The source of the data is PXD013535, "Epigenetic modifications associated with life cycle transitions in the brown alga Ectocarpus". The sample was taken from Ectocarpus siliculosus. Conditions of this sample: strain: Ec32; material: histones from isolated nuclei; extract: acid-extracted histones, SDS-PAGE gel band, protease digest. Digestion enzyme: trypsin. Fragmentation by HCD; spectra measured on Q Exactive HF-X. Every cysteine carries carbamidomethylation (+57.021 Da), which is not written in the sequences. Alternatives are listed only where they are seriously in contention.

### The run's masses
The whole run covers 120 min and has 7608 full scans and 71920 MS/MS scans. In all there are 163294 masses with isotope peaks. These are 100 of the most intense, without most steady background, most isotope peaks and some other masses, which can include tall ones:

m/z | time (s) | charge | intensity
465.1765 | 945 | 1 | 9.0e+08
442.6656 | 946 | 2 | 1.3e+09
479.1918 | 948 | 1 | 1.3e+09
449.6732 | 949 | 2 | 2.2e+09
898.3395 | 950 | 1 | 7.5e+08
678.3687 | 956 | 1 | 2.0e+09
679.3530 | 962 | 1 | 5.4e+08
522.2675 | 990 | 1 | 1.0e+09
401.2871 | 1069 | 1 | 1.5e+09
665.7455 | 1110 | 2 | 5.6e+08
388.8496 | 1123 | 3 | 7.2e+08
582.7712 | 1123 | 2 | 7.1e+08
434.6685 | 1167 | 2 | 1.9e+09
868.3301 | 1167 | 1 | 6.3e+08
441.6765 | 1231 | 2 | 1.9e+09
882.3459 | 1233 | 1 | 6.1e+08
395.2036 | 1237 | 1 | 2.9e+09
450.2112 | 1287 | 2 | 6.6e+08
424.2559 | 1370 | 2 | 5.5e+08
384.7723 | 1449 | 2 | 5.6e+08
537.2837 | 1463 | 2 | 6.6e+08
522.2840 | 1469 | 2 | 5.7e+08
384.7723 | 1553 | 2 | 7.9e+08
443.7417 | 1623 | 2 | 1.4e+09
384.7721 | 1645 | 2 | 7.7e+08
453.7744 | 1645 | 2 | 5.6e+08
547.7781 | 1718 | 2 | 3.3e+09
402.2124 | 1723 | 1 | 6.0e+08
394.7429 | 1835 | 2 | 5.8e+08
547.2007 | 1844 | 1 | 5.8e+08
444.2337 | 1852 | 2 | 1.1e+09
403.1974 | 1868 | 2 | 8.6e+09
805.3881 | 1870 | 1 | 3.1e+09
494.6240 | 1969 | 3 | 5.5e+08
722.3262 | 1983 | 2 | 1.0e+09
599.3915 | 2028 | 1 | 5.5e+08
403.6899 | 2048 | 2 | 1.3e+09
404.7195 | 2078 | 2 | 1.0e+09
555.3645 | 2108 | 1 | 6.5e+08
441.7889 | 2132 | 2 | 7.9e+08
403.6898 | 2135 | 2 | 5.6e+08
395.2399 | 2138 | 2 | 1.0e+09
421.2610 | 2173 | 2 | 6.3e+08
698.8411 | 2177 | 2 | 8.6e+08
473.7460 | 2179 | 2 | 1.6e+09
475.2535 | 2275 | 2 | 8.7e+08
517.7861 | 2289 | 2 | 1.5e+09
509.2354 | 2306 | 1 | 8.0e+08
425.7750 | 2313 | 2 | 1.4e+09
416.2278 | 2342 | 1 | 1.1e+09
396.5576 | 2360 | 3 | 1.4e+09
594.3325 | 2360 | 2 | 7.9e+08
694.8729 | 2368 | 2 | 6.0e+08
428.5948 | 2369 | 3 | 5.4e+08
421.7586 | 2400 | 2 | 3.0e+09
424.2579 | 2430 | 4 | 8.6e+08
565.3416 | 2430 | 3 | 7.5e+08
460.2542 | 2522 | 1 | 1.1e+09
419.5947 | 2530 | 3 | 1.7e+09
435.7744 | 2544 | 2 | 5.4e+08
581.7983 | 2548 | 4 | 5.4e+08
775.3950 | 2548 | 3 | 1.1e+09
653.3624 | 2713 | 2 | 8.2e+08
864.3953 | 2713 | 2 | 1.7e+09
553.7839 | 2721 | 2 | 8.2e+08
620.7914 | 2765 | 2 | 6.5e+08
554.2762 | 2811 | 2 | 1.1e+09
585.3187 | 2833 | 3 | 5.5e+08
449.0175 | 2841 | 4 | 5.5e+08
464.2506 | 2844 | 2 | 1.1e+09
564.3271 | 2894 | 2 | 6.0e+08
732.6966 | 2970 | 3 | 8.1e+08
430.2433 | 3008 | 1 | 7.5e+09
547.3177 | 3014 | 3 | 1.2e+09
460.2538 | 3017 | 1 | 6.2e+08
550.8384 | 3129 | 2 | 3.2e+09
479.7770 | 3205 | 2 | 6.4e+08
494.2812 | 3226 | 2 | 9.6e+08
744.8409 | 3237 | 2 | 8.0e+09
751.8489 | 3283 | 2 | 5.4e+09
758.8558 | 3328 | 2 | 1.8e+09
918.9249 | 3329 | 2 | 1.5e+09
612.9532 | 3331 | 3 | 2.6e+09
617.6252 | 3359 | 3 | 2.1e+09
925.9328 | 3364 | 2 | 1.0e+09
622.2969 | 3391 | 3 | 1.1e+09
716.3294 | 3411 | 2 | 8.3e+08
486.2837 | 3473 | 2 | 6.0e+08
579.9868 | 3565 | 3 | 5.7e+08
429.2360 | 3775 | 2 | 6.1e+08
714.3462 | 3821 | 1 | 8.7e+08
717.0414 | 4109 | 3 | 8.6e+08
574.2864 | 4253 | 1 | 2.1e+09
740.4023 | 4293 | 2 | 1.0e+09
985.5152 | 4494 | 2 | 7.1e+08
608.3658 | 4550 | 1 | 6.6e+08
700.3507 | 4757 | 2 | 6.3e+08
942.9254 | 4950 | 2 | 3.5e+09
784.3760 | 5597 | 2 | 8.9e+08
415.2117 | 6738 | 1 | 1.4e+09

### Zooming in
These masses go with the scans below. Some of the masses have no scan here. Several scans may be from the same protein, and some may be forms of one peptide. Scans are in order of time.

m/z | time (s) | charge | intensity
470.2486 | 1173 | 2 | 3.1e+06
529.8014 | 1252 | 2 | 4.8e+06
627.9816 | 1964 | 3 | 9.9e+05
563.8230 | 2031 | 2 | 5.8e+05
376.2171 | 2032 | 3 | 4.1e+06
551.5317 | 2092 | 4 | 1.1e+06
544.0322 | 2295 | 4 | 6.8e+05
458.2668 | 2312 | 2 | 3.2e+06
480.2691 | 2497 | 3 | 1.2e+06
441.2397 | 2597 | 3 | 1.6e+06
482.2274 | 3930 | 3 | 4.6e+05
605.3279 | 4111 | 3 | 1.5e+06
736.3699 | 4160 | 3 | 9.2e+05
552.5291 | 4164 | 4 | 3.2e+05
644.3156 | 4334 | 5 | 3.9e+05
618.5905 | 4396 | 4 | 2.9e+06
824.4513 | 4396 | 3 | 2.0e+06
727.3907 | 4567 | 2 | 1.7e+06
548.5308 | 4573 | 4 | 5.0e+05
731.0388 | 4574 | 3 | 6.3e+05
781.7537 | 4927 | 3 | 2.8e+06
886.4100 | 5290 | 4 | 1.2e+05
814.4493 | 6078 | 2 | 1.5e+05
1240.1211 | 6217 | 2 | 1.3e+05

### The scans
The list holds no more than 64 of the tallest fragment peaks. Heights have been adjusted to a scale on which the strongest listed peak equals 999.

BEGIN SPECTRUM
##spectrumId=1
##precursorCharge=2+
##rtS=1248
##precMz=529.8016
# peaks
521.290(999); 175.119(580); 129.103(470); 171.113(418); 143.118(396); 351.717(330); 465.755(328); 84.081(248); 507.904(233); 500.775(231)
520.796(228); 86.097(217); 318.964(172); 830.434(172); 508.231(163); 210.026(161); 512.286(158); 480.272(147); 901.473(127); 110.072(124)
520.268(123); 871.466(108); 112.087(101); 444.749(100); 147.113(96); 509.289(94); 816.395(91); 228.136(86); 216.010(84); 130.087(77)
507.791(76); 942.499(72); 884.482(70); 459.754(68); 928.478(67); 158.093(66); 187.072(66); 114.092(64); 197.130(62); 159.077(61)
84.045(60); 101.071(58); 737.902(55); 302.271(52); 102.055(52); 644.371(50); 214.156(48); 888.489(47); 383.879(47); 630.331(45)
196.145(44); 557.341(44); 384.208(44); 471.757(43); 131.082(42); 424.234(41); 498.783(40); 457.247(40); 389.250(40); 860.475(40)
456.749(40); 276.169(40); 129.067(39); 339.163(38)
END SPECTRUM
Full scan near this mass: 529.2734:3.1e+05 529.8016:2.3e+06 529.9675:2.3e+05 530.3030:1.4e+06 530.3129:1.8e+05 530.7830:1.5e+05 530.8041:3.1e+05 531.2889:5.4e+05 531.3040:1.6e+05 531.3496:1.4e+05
Assigned peaks: no ion series assigned
Putative peptide: no reliable match

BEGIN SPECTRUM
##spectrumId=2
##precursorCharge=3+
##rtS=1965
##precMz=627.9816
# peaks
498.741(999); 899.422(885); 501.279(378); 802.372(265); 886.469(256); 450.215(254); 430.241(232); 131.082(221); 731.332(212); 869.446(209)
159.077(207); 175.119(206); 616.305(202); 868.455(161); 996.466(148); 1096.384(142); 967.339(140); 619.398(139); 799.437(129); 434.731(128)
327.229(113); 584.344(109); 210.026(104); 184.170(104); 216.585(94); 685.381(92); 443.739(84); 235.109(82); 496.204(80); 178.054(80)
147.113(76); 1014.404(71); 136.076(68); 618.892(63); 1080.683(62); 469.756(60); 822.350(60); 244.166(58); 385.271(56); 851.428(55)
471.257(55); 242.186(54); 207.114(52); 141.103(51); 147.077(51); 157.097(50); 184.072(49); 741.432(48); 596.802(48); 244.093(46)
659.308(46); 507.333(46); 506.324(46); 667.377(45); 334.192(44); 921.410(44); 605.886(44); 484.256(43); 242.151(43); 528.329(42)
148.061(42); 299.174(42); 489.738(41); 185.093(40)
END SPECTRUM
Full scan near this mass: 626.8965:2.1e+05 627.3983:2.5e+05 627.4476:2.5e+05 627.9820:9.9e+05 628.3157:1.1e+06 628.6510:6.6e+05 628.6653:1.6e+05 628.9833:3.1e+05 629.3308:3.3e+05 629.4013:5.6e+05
Assigned peaks: 131.08 (internal SA-CO); 157.10 (internal SP-CO); 159.08 (internal SA); 175.12 (y1); 185.09 (internal SP); 207.11 (y4-NH3^2+); 244.09 (internal NE); 334.19 (b6-H2O^2+); 430.24 (y4); 434.73 (b8-H2O^2+); 443.74 (b8^2+); 450.22 (y9^2+); 471.26 (b4); 484.26 (y5-NH3); 489.74 (y10-H2O^2+); 496.20 (internal PPADD); 498.74 (y10^2+); 501.28 (y5); 584.34 (b5); 616.31 (y6); 667.38 (b6-H2O); 685.38 (b6); 731.33 (y7); 799.44 (b7); 802.37 (y8); 868.46 (b8-H2O); 869.45 (b8-NH3); 886.47 (b8); 899.42 (y9); 996.47 (y10)
Putative peptide: KVNELTNSPPADDAPSAR
Assignment confidence: 99%
From: Pru domain-containing protein (Esi_0214_0017, D7FRG2)

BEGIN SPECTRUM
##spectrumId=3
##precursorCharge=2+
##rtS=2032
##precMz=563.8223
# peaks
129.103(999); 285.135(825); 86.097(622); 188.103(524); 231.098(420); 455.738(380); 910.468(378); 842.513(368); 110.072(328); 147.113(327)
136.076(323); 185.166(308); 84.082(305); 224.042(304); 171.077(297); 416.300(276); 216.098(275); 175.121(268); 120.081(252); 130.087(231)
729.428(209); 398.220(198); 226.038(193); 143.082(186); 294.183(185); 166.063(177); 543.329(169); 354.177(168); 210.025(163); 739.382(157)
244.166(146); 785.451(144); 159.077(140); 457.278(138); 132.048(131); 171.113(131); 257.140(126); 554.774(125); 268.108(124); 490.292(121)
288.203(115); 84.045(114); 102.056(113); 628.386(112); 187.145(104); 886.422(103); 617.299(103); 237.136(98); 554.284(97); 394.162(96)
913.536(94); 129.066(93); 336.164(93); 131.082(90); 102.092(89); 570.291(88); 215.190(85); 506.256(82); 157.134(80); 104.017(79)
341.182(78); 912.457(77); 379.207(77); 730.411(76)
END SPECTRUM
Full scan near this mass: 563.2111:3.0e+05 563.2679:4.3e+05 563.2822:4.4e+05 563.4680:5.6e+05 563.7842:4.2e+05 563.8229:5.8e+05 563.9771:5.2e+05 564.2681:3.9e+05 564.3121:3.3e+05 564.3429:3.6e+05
Assigned peaks: 84.08 (imm(K-NH3)); 86.10 (imm(L/I)); 110.07 (imm(H)); 120.08 (imm(F)); 129.10 (y1-H2O); 130.09 (y1-NH3); 147.11 (y1); 257.14 (a2); 285.14 (b2); 398.22 (b3); 416.30 (y3); 490.29 (y8^2+); 628.39 (y5); 729.43 (y6); 842.51 (y7)
Putative peptide: FHITPDLRK
Assignment confidence: 99%
From: Pru domain-containing protein (Esi_0214_0017, D7FRG2)

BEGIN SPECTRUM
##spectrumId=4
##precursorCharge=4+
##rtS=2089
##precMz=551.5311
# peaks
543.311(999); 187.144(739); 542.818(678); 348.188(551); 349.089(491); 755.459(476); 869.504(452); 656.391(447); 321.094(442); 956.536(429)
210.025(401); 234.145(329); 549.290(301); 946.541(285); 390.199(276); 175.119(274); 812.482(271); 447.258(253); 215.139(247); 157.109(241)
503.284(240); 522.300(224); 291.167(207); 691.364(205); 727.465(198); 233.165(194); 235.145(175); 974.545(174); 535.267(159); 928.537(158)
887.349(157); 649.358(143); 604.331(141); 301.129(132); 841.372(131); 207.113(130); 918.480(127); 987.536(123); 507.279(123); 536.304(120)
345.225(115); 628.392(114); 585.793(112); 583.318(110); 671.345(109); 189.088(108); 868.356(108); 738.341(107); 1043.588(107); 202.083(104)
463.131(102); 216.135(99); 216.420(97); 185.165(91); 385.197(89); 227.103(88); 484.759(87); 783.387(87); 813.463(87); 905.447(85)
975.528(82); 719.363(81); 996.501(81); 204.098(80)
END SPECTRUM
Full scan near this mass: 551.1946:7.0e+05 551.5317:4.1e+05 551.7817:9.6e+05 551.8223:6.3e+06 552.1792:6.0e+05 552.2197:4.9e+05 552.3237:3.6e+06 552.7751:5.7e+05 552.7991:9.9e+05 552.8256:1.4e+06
Assigned peaks: no ion series assigned
Putative peptide: none found
Seems to contain ions of: RPFAAIVGGSK/2 at m/z 551.82, with 234.15 (y2); 291.17 (y3); 348.19 (y4); 447.26 (y5); 656.39 (b6); 755.46 (b7); 812.48 (b8); 869.50 (b9); 946.54 (y10); 956.54 (b10)

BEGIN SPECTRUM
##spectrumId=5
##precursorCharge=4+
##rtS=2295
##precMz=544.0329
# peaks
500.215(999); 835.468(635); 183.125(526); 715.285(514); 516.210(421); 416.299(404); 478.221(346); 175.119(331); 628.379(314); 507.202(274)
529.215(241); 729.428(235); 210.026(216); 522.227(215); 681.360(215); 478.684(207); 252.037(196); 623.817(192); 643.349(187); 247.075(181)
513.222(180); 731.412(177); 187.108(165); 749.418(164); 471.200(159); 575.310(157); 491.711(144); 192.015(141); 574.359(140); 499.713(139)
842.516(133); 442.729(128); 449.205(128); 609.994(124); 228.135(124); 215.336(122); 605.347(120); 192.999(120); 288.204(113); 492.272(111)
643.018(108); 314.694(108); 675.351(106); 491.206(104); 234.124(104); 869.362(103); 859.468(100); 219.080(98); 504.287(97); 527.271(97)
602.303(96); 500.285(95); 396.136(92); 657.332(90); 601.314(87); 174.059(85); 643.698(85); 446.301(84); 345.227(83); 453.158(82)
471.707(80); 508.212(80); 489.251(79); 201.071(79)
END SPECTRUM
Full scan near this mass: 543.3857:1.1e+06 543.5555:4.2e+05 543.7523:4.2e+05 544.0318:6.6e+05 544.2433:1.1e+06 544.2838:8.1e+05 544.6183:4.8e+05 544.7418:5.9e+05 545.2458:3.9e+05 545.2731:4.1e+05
Against scan 3, the neutral mass is about 1046.47 Da heavier. The peaks in common include that scan's y3, y5, y6 and y7.
Assigned peaks: 219.08 (a2); 247.08 (b2); 314.69 (y5^2+); 416.30 (y3); 609.99 (y16^3+); 628.38 (y5); 643.02 (y17^3+); 643.35 (y17^3+ 13C); 681.36 (y18^3+); 729.43 (y6); 749.42 (y13^2+); 842.52 (y7)
Putative peptide: MDVSDKGGEKFHITPDLRK
Assignment confidence: 90%
From: Pru domain-containing protein (Esi_0214_0017, D7FRG2)

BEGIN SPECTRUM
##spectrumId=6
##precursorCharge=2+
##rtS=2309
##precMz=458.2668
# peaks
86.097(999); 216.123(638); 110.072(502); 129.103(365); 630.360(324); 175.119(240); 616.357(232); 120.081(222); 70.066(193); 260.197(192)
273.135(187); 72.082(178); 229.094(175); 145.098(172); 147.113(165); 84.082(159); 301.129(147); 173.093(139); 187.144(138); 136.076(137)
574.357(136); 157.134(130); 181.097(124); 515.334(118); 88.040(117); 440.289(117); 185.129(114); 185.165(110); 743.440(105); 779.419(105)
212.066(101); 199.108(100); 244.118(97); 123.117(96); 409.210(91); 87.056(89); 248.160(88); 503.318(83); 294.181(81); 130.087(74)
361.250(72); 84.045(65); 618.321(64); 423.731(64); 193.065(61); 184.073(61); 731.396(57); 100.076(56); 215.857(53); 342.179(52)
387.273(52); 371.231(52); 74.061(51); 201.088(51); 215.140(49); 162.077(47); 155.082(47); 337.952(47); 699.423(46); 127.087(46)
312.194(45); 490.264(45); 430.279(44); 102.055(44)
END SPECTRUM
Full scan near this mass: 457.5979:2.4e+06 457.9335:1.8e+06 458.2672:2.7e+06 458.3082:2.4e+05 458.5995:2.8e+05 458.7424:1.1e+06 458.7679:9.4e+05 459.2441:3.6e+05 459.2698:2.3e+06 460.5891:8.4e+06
Assigned peaks: 74.06 (imm(T)); 84.08 (imm(K-NH3)); 86.10 (imm(L/I)); 87.06 (a1); 129.10 (y1-H2O); 130.09 (y1-NH3); 147.11 (y1); 212.07 (b2-NH3); 229.09 (b2); 248.16 (y2); 342.18 (b3); 361.25 (y3); 503.32 (y5); 574.36 (y6)
Putative peptide: NNLAAALTK
Assignment confidence: 99%
From: Hsp70-Hsp90 organising protein (Esi_0172_0055, D7FMZ5)

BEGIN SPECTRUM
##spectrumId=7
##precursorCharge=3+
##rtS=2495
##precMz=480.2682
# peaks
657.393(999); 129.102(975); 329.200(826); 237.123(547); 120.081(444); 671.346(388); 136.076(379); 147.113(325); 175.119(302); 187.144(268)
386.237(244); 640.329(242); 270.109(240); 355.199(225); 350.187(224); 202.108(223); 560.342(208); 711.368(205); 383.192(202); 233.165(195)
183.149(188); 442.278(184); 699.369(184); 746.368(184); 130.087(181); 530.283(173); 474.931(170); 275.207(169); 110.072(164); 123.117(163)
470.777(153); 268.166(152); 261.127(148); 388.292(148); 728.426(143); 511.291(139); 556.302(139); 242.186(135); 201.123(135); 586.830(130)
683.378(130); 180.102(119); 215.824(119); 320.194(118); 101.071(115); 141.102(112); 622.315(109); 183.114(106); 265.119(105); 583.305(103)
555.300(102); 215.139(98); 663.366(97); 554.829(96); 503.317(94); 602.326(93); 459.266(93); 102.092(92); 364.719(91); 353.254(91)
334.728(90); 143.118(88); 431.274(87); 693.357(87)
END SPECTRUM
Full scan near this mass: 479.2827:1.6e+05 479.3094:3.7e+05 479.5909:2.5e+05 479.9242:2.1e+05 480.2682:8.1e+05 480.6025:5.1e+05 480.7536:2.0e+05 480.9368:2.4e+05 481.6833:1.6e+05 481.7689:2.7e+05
Assigned peaks: 129.10 (y1-H2O); 130.09 (y1-NH3); 147.11 (y1); 183.15 (a2); 268.17 (b3); 270.11 (internal PGD); 275.21 (y2); 320.19 (y6-H2O^2+); 329.20 (y6^2+); 364.72 (y7^2+); 383.19 (internal PGDI); 388.29 (y3); 503.32 (y4); 511.29 (internal PGDIK); 560.34 (y5); 583.31 (b6); 622.32 (b7-H2O); 640.33 (b7); 657.39 (y6); 693.36 (b8-H2O); 711.37 (b8); 728.43 (y7)
Putative peptide: PLGLSDGAAPGDIKK
Assignment confidence: 99%
From: Light harvesting complex protein (LHCP18, D7G7S2)

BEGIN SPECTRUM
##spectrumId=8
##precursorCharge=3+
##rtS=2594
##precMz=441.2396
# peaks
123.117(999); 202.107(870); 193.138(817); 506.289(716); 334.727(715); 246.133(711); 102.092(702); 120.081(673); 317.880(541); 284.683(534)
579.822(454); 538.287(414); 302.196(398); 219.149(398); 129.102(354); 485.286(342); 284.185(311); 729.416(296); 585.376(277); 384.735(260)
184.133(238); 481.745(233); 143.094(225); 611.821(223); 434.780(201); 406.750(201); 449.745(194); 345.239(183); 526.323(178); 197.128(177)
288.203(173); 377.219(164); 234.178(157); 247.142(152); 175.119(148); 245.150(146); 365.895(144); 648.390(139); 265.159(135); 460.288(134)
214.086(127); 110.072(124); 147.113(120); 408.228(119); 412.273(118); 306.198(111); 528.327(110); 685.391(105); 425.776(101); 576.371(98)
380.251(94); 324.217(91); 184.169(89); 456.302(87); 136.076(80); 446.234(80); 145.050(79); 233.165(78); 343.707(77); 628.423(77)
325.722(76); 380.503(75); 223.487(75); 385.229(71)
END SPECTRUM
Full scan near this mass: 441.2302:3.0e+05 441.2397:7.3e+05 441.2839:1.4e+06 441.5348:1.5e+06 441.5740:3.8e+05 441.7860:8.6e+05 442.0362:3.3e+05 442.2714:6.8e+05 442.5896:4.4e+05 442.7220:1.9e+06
Assigned peaks: 120.08 (imm(F)); 175.12 (y1); 219.15 (a2); 247.14 (b2); 343.71 (y6^2+); 408.23 (y7^2+); 449.75 (y8-CH4SO^2+); 481.75 (y8^2+); 506.29 (y9-CH4SO^2+); 538.29 (y9^2+); 579.82 (y10-CH4SO^2+); 611.82 (y10^2+); 685.39 (b6-CH4SO)
Putative peptide: VFLM[+15.9949]EIAGNRR
Assignment confidence: 90%
From: Pru domain-containing protein (Esi_0214_0017, D7FRG2)

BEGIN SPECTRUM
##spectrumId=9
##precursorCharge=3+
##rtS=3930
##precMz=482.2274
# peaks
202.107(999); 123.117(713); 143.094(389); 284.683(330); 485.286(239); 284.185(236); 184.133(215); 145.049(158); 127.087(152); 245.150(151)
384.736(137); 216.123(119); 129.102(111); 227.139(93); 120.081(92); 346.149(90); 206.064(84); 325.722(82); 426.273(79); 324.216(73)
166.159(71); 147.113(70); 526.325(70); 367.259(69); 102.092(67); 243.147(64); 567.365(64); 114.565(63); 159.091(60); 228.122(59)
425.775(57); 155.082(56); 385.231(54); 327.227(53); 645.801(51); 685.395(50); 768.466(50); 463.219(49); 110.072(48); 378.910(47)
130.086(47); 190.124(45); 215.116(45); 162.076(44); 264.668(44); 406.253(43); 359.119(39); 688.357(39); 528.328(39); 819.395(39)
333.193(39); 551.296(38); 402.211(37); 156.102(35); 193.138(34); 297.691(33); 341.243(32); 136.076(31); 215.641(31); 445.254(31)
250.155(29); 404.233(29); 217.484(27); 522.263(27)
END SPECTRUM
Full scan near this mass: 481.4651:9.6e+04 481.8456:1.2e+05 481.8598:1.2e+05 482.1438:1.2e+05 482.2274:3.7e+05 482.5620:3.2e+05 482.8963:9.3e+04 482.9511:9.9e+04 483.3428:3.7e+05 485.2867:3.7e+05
Assigned peaks: 110.07 (imm(H)); 120.08 (imm(F)); 127.09 (a2); 129.10 (y1-H2O); 130.09 (y1-NH3); 147.11 (y1); 155.08 (b2); 159.09 (imm(W)); 333.19 (y2); 404.23 (y3); 463.22 (y11^3+); 522.26 (y8-NH3^2+); 551.30 (y4); 645.80 (y10^2+); 688.36 (y5); 819.40 (y6)
Putative peptide: GPDDQLMHFAWK
Assignment confidence: 90%
From: Pru domain-containing protein (Esi_0214_0017, D7FRG2)

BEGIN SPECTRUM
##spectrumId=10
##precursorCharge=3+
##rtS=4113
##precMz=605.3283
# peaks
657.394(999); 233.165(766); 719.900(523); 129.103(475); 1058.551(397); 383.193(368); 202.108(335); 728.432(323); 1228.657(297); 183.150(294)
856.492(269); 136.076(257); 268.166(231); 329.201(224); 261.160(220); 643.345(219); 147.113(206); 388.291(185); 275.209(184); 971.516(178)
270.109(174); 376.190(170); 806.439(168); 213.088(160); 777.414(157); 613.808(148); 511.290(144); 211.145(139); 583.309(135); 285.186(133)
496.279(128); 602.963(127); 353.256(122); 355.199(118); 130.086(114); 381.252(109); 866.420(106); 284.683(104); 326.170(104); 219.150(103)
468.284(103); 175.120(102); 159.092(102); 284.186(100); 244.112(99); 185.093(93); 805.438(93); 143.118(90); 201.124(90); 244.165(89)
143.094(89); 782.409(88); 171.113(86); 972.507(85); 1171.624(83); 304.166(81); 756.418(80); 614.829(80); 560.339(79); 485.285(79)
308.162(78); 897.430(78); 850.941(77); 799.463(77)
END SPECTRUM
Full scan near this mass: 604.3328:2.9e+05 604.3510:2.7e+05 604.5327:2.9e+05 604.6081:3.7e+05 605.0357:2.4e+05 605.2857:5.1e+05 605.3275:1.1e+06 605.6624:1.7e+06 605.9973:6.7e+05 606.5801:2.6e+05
Compared with scan 7, the neutral mass is about 375.18 Da heavier. The peaks in common include scan 7's y1, y2, y3, y5, y6, y6^2+ and y7. Moved by the same mass: scan 7's b3 to 643.35 (b6 here).
Assigned peaks: 129.10 (y1-H2O); 130.09 (y1-NH3); 143.12 (internal LG-CO); 147.11 (y1); 171.11 (internal LG); 183.15 (internal PL-CO); 185.09 (internal DP-CO); 201.12 (internal LS); 211.15 (internal PL); 213.09 (internal DP); 233.17 (a2); 261.16 (b2); 268.17 (internal PLG); 270.11 (internal PGD); 275.21 (y2); 326.17 (internal DPL); 329.20 (y6^2+); 376.19 (b3); 381.25 (internal PLGL); 383.19 (internal DPLG); 388.29 (y3); 468.28 (internal PLGLS); 511.29 (internal PGDIK); 560.34 (y5); 583.31 (internal PLGLSD); 614.83 (y13^2+); 643.35 (b6); 657.39 (y6); 719.90 (y15^2+); 728.43 (y7); 777.41 (y16^2+); 799.46 (y8); 850.94 (y17^2+); 856.49 (y9); 971.52 (y10); 1058.55 (y11); 1171.62 (y12); 1228.66 (y13)
Putative peptide: IFDPLGLSDGAAPGDIKK
Assignment confidence: 99%
From: Light harvesting complex protein (LHCP18, D7G7S2)

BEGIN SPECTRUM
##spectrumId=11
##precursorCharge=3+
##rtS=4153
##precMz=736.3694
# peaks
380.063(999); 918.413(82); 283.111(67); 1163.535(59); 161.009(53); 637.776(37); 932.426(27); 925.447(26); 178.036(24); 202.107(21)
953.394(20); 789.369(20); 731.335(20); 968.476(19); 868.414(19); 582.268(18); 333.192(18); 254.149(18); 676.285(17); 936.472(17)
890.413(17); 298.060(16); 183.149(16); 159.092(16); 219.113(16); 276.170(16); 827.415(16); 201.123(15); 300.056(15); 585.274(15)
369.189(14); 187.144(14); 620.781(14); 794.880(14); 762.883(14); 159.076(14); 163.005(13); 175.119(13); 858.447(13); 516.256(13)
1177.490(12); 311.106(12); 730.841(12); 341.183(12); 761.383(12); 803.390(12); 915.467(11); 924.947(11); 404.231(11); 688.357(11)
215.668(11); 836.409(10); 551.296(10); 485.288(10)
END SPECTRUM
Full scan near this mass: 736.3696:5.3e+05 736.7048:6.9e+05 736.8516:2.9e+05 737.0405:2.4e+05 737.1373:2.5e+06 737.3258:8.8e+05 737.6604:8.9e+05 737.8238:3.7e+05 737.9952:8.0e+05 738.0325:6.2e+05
Relative to scan 9, this peptide measures about 762.43 Da heavier. The peaks in common include that scan's y2, y3, y4 and y5.
Assigned peaks: 159.08 (b2); 159.09 (imm(W)); 254.15 (b3-H2O); 333.19 (y2); 341.18 (b4-H2O); 404.23 (y3); 551.30 (y4); 688.36 (y5); 730.84 (y12^2+); 762.88 (y13-CH4SO^2+); 794.88 (y13^2+); 868.41 (y14^2+); 924.95 (y15^2+); 936.47 (y16-CH4SO^2+); 968.48 (y16^2+)
Putative peptide: GTISLFKGPDDQLM[+15.9949]HFAWK
Assignment confidence: 90%
From: Pru domain-containing protein (Esi_0214_0017, D7FRG2)

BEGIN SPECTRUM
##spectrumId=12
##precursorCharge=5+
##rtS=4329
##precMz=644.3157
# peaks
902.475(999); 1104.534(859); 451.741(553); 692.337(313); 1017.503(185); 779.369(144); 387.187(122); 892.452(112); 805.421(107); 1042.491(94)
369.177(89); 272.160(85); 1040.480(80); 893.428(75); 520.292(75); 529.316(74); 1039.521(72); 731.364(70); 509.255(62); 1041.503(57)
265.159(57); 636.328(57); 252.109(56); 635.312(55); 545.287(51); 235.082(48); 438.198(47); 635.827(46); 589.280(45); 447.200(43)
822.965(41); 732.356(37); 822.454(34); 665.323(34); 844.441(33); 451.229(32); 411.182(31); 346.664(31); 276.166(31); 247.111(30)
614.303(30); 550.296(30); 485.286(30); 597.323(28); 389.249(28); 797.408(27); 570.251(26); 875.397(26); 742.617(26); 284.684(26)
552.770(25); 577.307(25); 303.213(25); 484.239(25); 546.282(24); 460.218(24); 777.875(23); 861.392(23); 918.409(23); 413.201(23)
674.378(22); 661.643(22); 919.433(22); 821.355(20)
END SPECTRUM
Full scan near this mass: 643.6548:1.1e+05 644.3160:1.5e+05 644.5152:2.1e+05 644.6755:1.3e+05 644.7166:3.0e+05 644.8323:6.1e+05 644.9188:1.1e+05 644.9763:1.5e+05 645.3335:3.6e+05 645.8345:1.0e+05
Assigned peaks: 235.08 (b2-NH3); 252.11 (b2); 265.16 (y4^2+); 303.21 (y2); 411.18 (b8^2+); 529.32 (y4); 661.64 (b18^3+); 731.36 (y6); 777.88 (y13^2+); 821.36 (b8); 844.44 (y7); 918.41 (b9)
Putative peptide: NHPDKGGDPEVFKEITM[+15.9949]AYEVLSDPEKR
Assignment confidence: 90%
From: Heat shock protein 40 (Hsp, D7FQK4)
Probable co-eluting peptide: RGMSIM[+15.9949]NSFINDVFER/3 at m/z 644.64, with 451.23 (y3); 545.29 (b5); 550.30 (y4); 665.32 (y5); 779.37 (y6); 892.45 (y7); 1039.52 (y8)

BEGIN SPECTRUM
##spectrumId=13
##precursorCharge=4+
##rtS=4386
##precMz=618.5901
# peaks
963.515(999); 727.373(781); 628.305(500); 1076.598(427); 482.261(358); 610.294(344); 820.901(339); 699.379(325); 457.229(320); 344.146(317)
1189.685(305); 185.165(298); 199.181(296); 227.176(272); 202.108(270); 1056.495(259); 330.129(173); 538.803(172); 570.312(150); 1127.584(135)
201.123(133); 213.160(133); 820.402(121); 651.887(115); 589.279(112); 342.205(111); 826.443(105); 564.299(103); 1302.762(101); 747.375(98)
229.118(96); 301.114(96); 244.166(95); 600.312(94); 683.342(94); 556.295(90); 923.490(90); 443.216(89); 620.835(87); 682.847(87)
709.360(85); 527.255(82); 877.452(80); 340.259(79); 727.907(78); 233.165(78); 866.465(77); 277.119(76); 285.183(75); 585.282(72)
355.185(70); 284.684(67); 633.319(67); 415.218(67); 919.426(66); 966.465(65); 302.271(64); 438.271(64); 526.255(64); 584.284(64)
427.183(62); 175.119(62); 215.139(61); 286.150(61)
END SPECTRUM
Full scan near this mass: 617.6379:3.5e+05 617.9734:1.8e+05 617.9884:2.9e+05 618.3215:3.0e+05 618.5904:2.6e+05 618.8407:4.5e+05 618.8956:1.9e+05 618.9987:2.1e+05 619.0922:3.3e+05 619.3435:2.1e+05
Assigned peaks: 199.18 (internal II-CO); 201.12 (internal TV); 227.18 (internal II); 229.12 (internal DI); 286.15 (b2); 330.13 (internal VDD); 340.26 (internal III); 342.21 (internal DII); 344.15 (internal DDI); 355.19 (b7-H2O^2+); 415.22 (internal TVVD); 427.18 (internal PEEA); 438.27 (y3); 443.22 (internal VDDI); 457.23 (internal DDII); 482.26 (y8^2+); 526.26 (internal PEEAV); 527.26 (b5); 538.80 (y9^2+); 600.31 (a6); 610.29 (b6-H2O); 628.31 (b6); 633.32 (b12-NH3^2+); 651.89 (y11^2+); 699.38 (a7); 709.36 (b7-H2O); 727.37 (b7); 826.44 (b8); 866.47 (y7); 923.49 (b17-H2O^2+); 963.52 (y8); 1056.50 (b10); 1076.60 (y9); 1189.69 (y10); 1302.76 (y11)
Putative peptide: ERPSGTVVDDIIILPEEAVYKK
Assignment confidence: 99%
From: Pru domain-containing protein (Esi_0214_0017, D7FRG2)

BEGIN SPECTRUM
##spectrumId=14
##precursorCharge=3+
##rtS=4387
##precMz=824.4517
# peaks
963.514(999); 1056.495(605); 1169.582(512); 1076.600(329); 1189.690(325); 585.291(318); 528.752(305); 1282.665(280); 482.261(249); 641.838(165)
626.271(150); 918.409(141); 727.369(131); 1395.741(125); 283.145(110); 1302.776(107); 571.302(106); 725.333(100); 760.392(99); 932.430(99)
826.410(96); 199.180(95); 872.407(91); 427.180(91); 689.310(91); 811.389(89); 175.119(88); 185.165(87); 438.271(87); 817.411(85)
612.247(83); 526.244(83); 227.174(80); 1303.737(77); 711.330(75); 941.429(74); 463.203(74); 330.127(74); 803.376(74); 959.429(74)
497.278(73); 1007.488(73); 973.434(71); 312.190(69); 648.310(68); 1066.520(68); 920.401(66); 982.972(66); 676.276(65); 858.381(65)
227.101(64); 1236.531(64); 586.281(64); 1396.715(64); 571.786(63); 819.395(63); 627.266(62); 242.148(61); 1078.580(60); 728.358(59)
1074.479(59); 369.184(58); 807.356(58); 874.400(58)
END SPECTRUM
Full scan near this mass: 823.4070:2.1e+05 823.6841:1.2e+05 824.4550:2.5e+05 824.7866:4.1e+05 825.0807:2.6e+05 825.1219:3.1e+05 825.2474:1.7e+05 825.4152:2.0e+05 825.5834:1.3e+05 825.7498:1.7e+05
Same neutral mass as scan 13, in a different charge state and at about the same time. Shared peaks include scan 13's b7, b10, y3, y8, y8^2+, y9, y10 and y11.
Assigned peaks: 199.18 (internal II-CO); 227.10 (internal PE); 227.17 (internal II); 427.18 (internal PEEA); 438.27 (y3); 482.26 (y8^2+); 528.75 (b10^2+); 585.29 (b11^2+); 641.84 (b12^2+); 689.31 (internal PEEAVY); 727.37 (b7); 963.51 (y8); 1056.50 (b10); 1076.60 (y9); 1169.58 (b11); 1189.69 (y10); 1282.67 (b12); 1302.78 (y11); 1395.74 (b13)
Putative peptide: ERPSGTVVDDIIILPEEAVYKK
Assignment confidence: 90%
From: Pru domain-containing protein (Esi_0214_0017, D7FRG2)

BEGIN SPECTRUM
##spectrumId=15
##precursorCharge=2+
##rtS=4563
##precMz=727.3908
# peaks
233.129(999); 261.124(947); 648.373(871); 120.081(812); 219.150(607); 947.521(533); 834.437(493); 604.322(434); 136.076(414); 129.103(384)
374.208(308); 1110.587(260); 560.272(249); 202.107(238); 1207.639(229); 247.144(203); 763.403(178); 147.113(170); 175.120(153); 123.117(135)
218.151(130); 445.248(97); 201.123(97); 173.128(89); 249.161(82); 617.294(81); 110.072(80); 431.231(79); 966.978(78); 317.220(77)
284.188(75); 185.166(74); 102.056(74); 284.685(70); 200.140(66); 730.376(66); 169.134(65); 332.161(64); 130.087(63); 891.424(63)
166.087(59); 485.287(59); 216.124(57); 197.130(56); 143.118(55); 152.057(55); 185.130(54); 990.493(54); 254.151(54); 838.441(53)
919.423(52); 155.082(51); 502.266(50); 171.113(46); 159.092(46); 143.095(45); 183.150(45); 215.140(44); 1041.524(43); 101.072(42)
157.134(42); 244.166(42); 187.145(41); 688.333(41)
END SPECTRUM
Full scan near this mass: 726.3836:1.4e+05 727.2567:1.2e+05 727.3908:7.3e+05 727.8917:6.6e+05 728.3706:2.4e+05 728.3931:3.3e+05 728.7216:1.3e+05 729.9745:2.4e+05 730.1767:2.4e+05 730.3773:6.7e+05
Assigned peaks: 120.08 (imm(F)); 129.10 (y1-H2O); 130.09 (y1-NH3); 136.08 (imm(Y)); 143.12 (internal VA-CO); 147.11 (y1); 157.13 (internal LA-CO); 169.13 (internal VP-CO); 171.11 (internal VA); 185.13 (internal LA); 197.13 (internal VP); 200.14 (y2-H2O); 201.12 (y2-NH3); 218.15 (y2); 219.15 (a2); 233.13 (internal PY-CO); 247.14 (b2); 261.12 (internal PY); 317.22 (y3); 332.16 (internal PSF); 374.21 (internal PYL); 431.23 (internal PSFV); 445.25 (internal PYLA); 502.27 (internal PSFVA); 560.27 (internal PYLAD); 604.32 (y11^2+); 648.37 (y6); 763.40 (y7); 834.44 (y8); 947.52 (y9); 990.49 (b9); 1110.59 (y10); 1207.64 (y11)
Putative peptide: FVPYLADPSFVAK
Assignment confidence: 99%
From: Hsp70-Hsp90 organising protein (Esi_0172_0055, D7FMZ5)

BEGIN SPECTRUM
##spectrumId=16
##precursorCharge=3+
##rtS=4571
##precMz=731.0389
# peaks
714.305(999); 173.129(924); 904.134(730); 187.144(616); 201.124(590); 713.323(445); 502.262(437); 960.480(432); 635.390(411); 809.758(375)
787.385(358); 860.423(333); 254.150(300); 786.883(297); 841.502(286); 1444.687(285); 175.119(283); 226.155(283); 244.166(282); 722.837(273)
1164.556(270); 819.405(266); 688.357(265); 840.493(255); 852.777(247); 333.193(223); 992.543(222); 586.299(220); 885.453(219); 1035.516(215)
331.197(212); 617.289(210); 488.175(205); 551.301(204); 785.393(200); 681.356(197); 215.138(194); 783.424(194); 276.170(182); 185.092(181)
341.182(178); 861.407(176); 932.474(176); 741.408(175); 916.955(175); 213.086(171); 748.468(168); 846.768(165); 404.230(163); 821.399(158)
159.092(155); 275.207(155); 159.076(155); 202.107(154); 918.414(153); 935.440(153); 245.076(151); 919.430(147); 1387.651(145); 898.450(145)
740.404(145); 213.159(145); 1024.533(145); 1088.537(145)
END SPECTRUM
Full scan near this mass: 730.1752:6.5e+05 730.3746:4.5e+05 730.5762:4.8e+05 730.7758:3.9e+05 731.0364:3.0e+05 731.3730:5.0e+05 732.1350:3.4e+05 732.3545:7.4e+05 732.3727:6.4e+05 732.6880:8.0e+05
Against scan 11, the neutral mass is about 15.99 Da lighter. Recurring here: scan 11's b2, y2, y3, y4 and y5. Moved by the same mass, divided by the ion's charge: scan 11's y12^2+ to 722.84, y13^2+ to 786.88, y14^2+ to 860.42, y15^2+ to 916.96, y16^2+ to 960.48.
Assigned peaks: 159.08 (b2); 159.09 (imm(W)); 244.17 (a3); 254.15 (b3-H2O); 333.19 (y2); 341.18 (b4-H2O); 404.23 (y3); 551.30 (y4); 688.36 (y5); 722.84 (y12^2+); 786.88 (y13^2+); 787.39 (y13^2+ 13C); 819.41 (y6); 860.42 (y14^2+); 885.45 (b16-H2O^2+); 916.96 (y15^2+); 932.47 (y7); 960.48 (y16^2+); 1387.65 (y11); 1444.69 (y12)
Putative peptide: GTISLFKGPDDQLMHFAWK
Assignment confidence: 99%
From: Pru domain-containing protein (Esi_0214_0017, D7FRG2)
Probable co-eluting peptide: SLPKIDEITM[+15.9949]LSKSELEDEIFNVKK/4 at m/z 731.39, with 201.12 (b2); 275.21 (y2); 635.39 (y5); 748.47 (y6); 783.42 (b7); 992.54 (y8)

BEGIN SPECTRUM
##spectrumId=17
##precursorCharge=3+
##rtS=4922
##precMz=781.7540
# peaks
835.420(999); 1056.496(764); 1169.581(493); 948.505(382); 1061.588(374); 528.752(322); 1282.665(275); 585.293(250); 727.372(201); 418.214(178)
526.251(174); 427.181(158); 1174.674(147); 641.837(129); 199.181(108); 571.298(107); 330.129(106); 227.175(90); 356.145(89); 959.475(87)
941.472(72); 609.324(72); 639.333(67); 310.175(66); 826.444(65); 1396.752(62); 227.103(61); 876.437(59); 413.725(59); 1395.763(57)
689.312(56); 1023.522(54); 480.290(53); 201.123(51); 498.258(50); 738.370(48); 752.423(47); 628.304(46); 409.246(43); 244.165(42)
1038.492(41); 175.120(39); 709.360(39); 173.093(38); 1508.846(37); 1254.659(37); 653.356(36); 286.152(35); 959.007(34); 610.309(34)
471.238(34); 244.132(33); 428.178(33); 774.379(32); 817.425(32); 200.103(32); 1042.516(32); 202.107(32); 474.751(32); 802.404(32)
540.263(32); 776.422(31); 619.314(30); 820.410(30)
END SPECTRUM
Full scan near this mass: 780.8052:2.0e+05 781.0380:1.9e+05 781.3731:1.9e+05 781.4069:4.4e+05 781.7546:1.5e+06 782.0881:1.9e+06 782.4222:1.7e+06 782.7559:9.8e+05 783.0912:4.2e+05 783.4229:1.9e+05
Against scan 13, this peptide measures about 128.09 Da lighter. The peaks in common include scan 13's b2, b6, b7, b8 and b10. Shifted by that mass, divided by the ion's charge: scan 13's y3 to 310.18 (y2 here), y7 to 738.37 (y6 here), y8 to 835.42 (y7 here), y8^2+ to 418.21 (y7^2+ here), y9 to 948.51 (y8 here).
Assigned peaks: 199.18 (internal II-CO); 201.12 (internal TV); 227.10 (internal PE); 227.18 (internal II); 286.15 (b2); 310.18 (y2); 330.13 (internal VDD); 356.15 (internal PEE); 409.25 (y3); 413.73 (b8^2+); 418.21 (y7^2+); 427.18 (internal PEEA); 471.24 (b9^2+); 474.75 (y8^2+); 526.25 (internal PEEAV); 528.75 (b10^2+); 585.29 (b11^2+); 609.32 (y5); 628.30 (b6); 641.84 (b12^2+); 689.31 (internal PEEAVY); 709.36 (b7-H2O); 727.37 (b7); 738.37 (y6); 826.44 (b8); 835.42 (y7); 941.47 (b9); 948.51 (y8); 959.01 (b18-H2O^2+); 1038.49 (b10-H2O); 1056.50 (b10); 1061.59 (y9); 1169.58 (b11); 1174.67 (y10); 1282.67 (b12); 1395.76 (b13); 1508.85 (b14)
Putative peptide: ERPSGTVVDDIIILPEEAVYK
Assignment confidence: 99%
From: Pru domain-containing protein (Esi_0214_0017, D7FRG2)

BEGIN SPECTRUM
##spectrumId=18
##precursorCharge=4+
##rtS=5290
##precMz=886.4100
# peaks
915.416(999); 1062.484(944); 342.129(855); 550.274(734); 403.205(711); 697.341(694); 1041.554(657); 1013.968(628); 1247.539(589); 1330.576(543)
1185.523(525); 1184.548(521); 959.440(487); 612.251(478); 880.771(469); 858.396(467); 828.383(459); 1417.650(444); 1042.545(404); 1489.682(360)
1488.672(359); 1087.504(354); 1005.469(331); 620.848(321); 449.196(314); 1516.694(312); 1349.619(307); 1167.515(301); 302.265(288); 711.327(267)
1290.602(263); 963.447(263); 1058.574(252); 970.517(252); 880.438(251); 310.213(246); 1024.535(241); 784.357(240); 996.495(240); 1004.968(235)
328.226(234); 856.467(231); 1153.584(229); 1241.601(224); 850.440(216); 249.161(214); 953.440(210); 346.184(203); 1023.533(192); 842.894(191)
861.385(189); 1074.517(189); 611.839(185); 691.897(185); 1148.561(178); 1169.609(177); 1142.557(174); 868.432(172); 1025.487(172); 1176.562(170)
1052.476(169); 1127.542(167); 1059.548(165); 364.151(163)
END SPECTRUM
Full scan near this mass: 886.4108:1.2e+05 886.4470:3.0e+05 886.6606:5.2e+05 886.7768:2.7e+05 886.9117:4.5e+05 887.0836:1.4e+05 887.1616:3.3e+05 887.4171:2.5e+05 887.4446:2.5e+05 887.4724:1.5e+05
Assigned peaks: 249.16 (a2); 342.13 (internal PED); 346.18 (y4); 403.21 (y5); 550.27 (y6); 697.34 (y7); 828.38 (y8); 850.44 (b7-H2O); 915.42 (y9); 963.45 (b19^2+); 1004.97 (b20-H2O^2+); 1005.47 (b20-NH3^2+); 1013.97 (b20^2+); 1062.48 (y10); 1153.58 (b10); 1184.55 (b23^2+); 1290.60 (y12); 1349.62 (b26-NH3^2+); 1488.67 (b28-NH3^2+); 1516.69 (y14)
Putative peptide: LYDKYGKEGVESEGGAGGQTPEDIFSMFFGGGGR
Assignment confidence: 90%
From: Heat shock protein 40 (Hsp, D7FQK4)

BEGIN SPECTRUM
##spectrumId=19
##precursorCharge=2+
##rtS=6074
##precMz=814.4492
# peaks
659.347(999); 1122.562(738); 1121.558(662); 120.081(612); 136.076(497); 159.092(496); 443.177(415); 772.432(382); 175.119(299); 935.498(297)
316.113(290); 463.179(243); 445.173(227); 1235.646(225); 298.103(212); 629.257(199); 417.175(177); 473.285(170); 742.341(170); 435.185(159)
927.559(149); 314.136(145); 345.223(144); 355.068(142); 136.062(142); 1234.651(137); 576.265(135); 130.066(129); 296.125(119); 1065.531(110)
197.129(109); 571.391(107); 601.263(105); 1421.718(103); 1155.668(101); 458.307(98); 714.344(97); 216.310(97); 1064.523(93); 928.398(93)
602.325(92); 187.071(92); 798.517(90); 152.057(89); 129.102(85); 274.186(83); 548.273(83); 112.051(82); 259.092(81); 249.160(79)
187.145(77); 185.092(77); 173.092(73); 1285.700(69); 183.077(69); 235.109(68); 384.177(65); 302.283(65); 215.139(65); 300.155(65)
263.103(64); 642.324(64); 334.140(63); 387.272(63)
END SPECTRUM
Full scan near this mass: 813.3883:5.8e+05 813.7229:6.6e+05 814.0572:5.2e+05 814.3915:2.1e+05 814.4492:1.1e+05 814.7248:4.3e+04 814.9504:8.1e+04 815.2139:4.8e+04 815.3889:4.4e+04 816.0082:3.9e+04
Assigned peaks: 175.12 (y1); 187.15 (a2); 197.13 (b2-H2O); 215.14 (b2); 274.19 (y2); 387.27 (y3); 458.31 (y4); 571.39 (y5); 798.52 (y7); 927.56 (y8); 1155.67 (y10)
Putative peptide: LTEEDLENILAIVR
Assignment confidence: 90%
From: RNA polymerase Rpb4/RPC9 core domain-containing protein (Esi_0246_0020, D7FT81)
Probable co-eluting peptide: EADFIPSEEWLGEYLGEQGLR/3 at m/z 813.39, with 316.11 (b3); 345.22 (y3); 463.18 (b4); 473.29 (y4); 576.27 (b5); 602.33 (y5); 659.35 (y6); 772.43 (y7); 935.50 (y8); 1121.56 (y10)

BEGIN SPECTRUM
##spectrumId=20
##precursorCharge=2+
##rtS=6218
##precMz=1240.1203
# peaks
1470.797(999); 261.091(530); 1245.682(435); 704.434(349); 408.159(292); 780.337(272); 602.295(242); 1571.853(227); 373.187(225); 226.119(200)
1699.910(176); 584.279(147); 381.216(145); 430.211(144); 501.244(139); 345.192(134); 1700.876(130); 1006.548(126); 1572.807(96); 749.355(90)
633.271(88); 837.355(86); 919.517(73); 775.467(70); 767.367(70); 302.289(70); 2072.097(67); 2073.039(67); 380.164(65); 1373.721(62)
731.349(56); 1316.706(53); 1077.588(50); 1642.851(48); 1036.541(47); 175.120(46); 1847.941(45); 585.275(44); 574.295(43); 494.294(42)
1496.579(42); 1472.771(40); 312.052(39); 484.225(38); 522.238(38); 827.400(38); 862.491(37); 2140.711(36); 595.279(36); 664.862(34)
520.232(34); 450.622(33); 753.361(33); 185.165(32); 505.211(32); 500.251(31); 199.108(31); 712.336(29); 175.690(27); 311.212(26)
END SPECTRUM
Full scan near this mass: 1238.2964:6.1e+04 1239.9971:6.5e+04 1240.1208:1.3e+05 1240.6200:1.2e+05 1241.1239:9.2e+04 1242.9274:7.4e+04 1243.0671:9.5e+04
Assigned peaks: 199.11 (internal TP); 226.12 (internal PQ); 261.09 (b2); 373.19 (internal FPQ); 380.16 (a3); 381.22 (y3); 408.16 (b3); 430.21 (internal PQFG); 494.29 (y4); 501.24 (internal PQFGA); 505.21 (b4); 602.30 (internal PQFGAT); 633.27 (b5); 704.43 (y6); 775.47 (y7); 780.34 (b6); 837.36 (b7); 862.49 (y8); 919.52 (y9); 1006.55 (y10); 1036.54 (y22^2+); 1077.59 (y11); 1245.68 (y13); 1316.71 (y14); 1373.72 (y15); 1470.80 (y16); 1571.85 (y17); 1642.85 (y18); 1699.91 (y19); 2072.10 (y22)
Putative peptide: [+42.0106]-AM[+15.9949]FPQFGATPGAPAASGSAPLLSFK
Assignment confidence: 99%
From: Pru domain-containing protein (Esi_0214_0017, D7FRG2)

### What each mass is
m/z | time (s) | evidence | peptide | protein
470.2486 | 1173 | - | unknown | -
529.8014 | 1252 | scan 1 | unknown | -
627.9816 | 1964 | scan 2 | KVNELTNSPPADDAPSAR | Pru domain-containing protein (D7FRG2)
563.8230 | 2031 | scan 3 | FHITPDLRK | Pru domain-containing protein (D7FRG2)
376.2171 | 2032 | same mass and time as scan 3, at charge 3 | FHITPDLRK | Pru domain-containing protein (D7FRG2)
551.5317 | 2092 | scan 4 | unknown | -
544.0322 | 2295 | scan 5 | MDVSDKGGEKFHITPDLRK | Pru domain-containing protein (D7FRG2)
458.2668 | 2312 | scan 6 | NNLAAALTK | Hsp70-Hsp90 organising protein (D7FMZ5)
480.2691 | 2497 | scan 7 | PLGLSDGAAPGDIKK | LHCP18
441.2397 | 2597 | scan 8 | VFLM[+15.9949]EIAGNRR | Pru domain-containing protein (D7FRG2)
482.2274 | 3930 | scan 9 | GPDDQLMHFAWK | Pru domain-containing protein (D7FRG2)
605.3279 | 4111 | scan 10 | IFDPLGLSDGAAPGDIKK | LHCP18
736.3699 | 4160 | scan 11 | GTISLFKGPDDQLM[+15.9949]HFAWK | Pru domain-containing protein (D7FRG2)
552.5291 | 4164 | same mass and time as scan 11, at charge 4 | GTISLFKGPDDQLM[+15.9949]HFAWK | Pru domain-containing protein (D7FRG2)
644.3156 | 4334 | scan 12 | NHPDKGGDPEVFKEITM[+15.9949]AYEVLSDPEKR | Hsp
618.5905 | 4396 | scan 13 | ERPSGTVVDDIIILPEEAVYKK | Pru domain-containing protein (D7FRG2)
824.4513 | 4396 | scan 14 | ERPSGTVVDDIIILPEEAVYKK | Pru domain-containing protein (D7FRG2)
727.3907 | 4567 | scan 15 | FVPYLADPSFVAK | Hsp70-Hsp90 organising protein (D7FMZ5)
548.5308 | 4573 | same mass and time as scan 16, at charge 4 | GTISLFKGPDDQLMHFAWK | Pru domain-containing protein (D7FRG2)
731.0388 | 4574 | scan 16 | GTISLFKGPDDQLMHFAWK | Pru domain-containing protein (D7FRG2)
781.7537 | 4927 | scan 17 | ERPSGTVVDDIIILPEEAVYK | Pru domain-containing protein (D7FRG2)
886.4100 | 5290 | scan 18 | LYDKYGKEGVESEGGAGGQTPEDIFSMFFGGGGR | Hsp
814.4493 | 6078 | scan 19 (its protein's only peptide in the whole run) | LTEEDLENILAIVR | RNA polymerase Rpb4/RPC9 core domain-containing protein (D7FT81) (rests on one peptide)
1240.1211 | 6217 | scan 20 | [+42.0106]-AM[+15.9949]FPQFGATPGAPAASGSAPLLSFK | Pru domain-containing protein (D7FRG2)

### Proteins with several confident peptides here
- Scans 2, 3, 5, 8, 9, 11, 13, 14, 16, 17 and 20: 9 peptides of Pru domain-containing protein (Esi_0214_0017, D7FRG2). These scans cover residues 2-26, 30-89, 99-109 and 128-145 of its 244 residues.
- Scans 6 and 15: 2 peptides of Hsp70-Hsp90 organising protein (Esi_0172_0055, D7FMZ5). These scans cover residues 160-172 and 449-457 of its 595 residues.
- Scans 7 and 10: 2 peptides of Light harvesting complex protein (LHCP18, D7G7S2). These scans cover residues 61-78 of its 220 residues.
- Scans 12 and 18: 2 peptides of Heat shock protein 40 (Hsp, D7FQK4). These scans cover residues 64-91 and 93-126 of its 430 residues.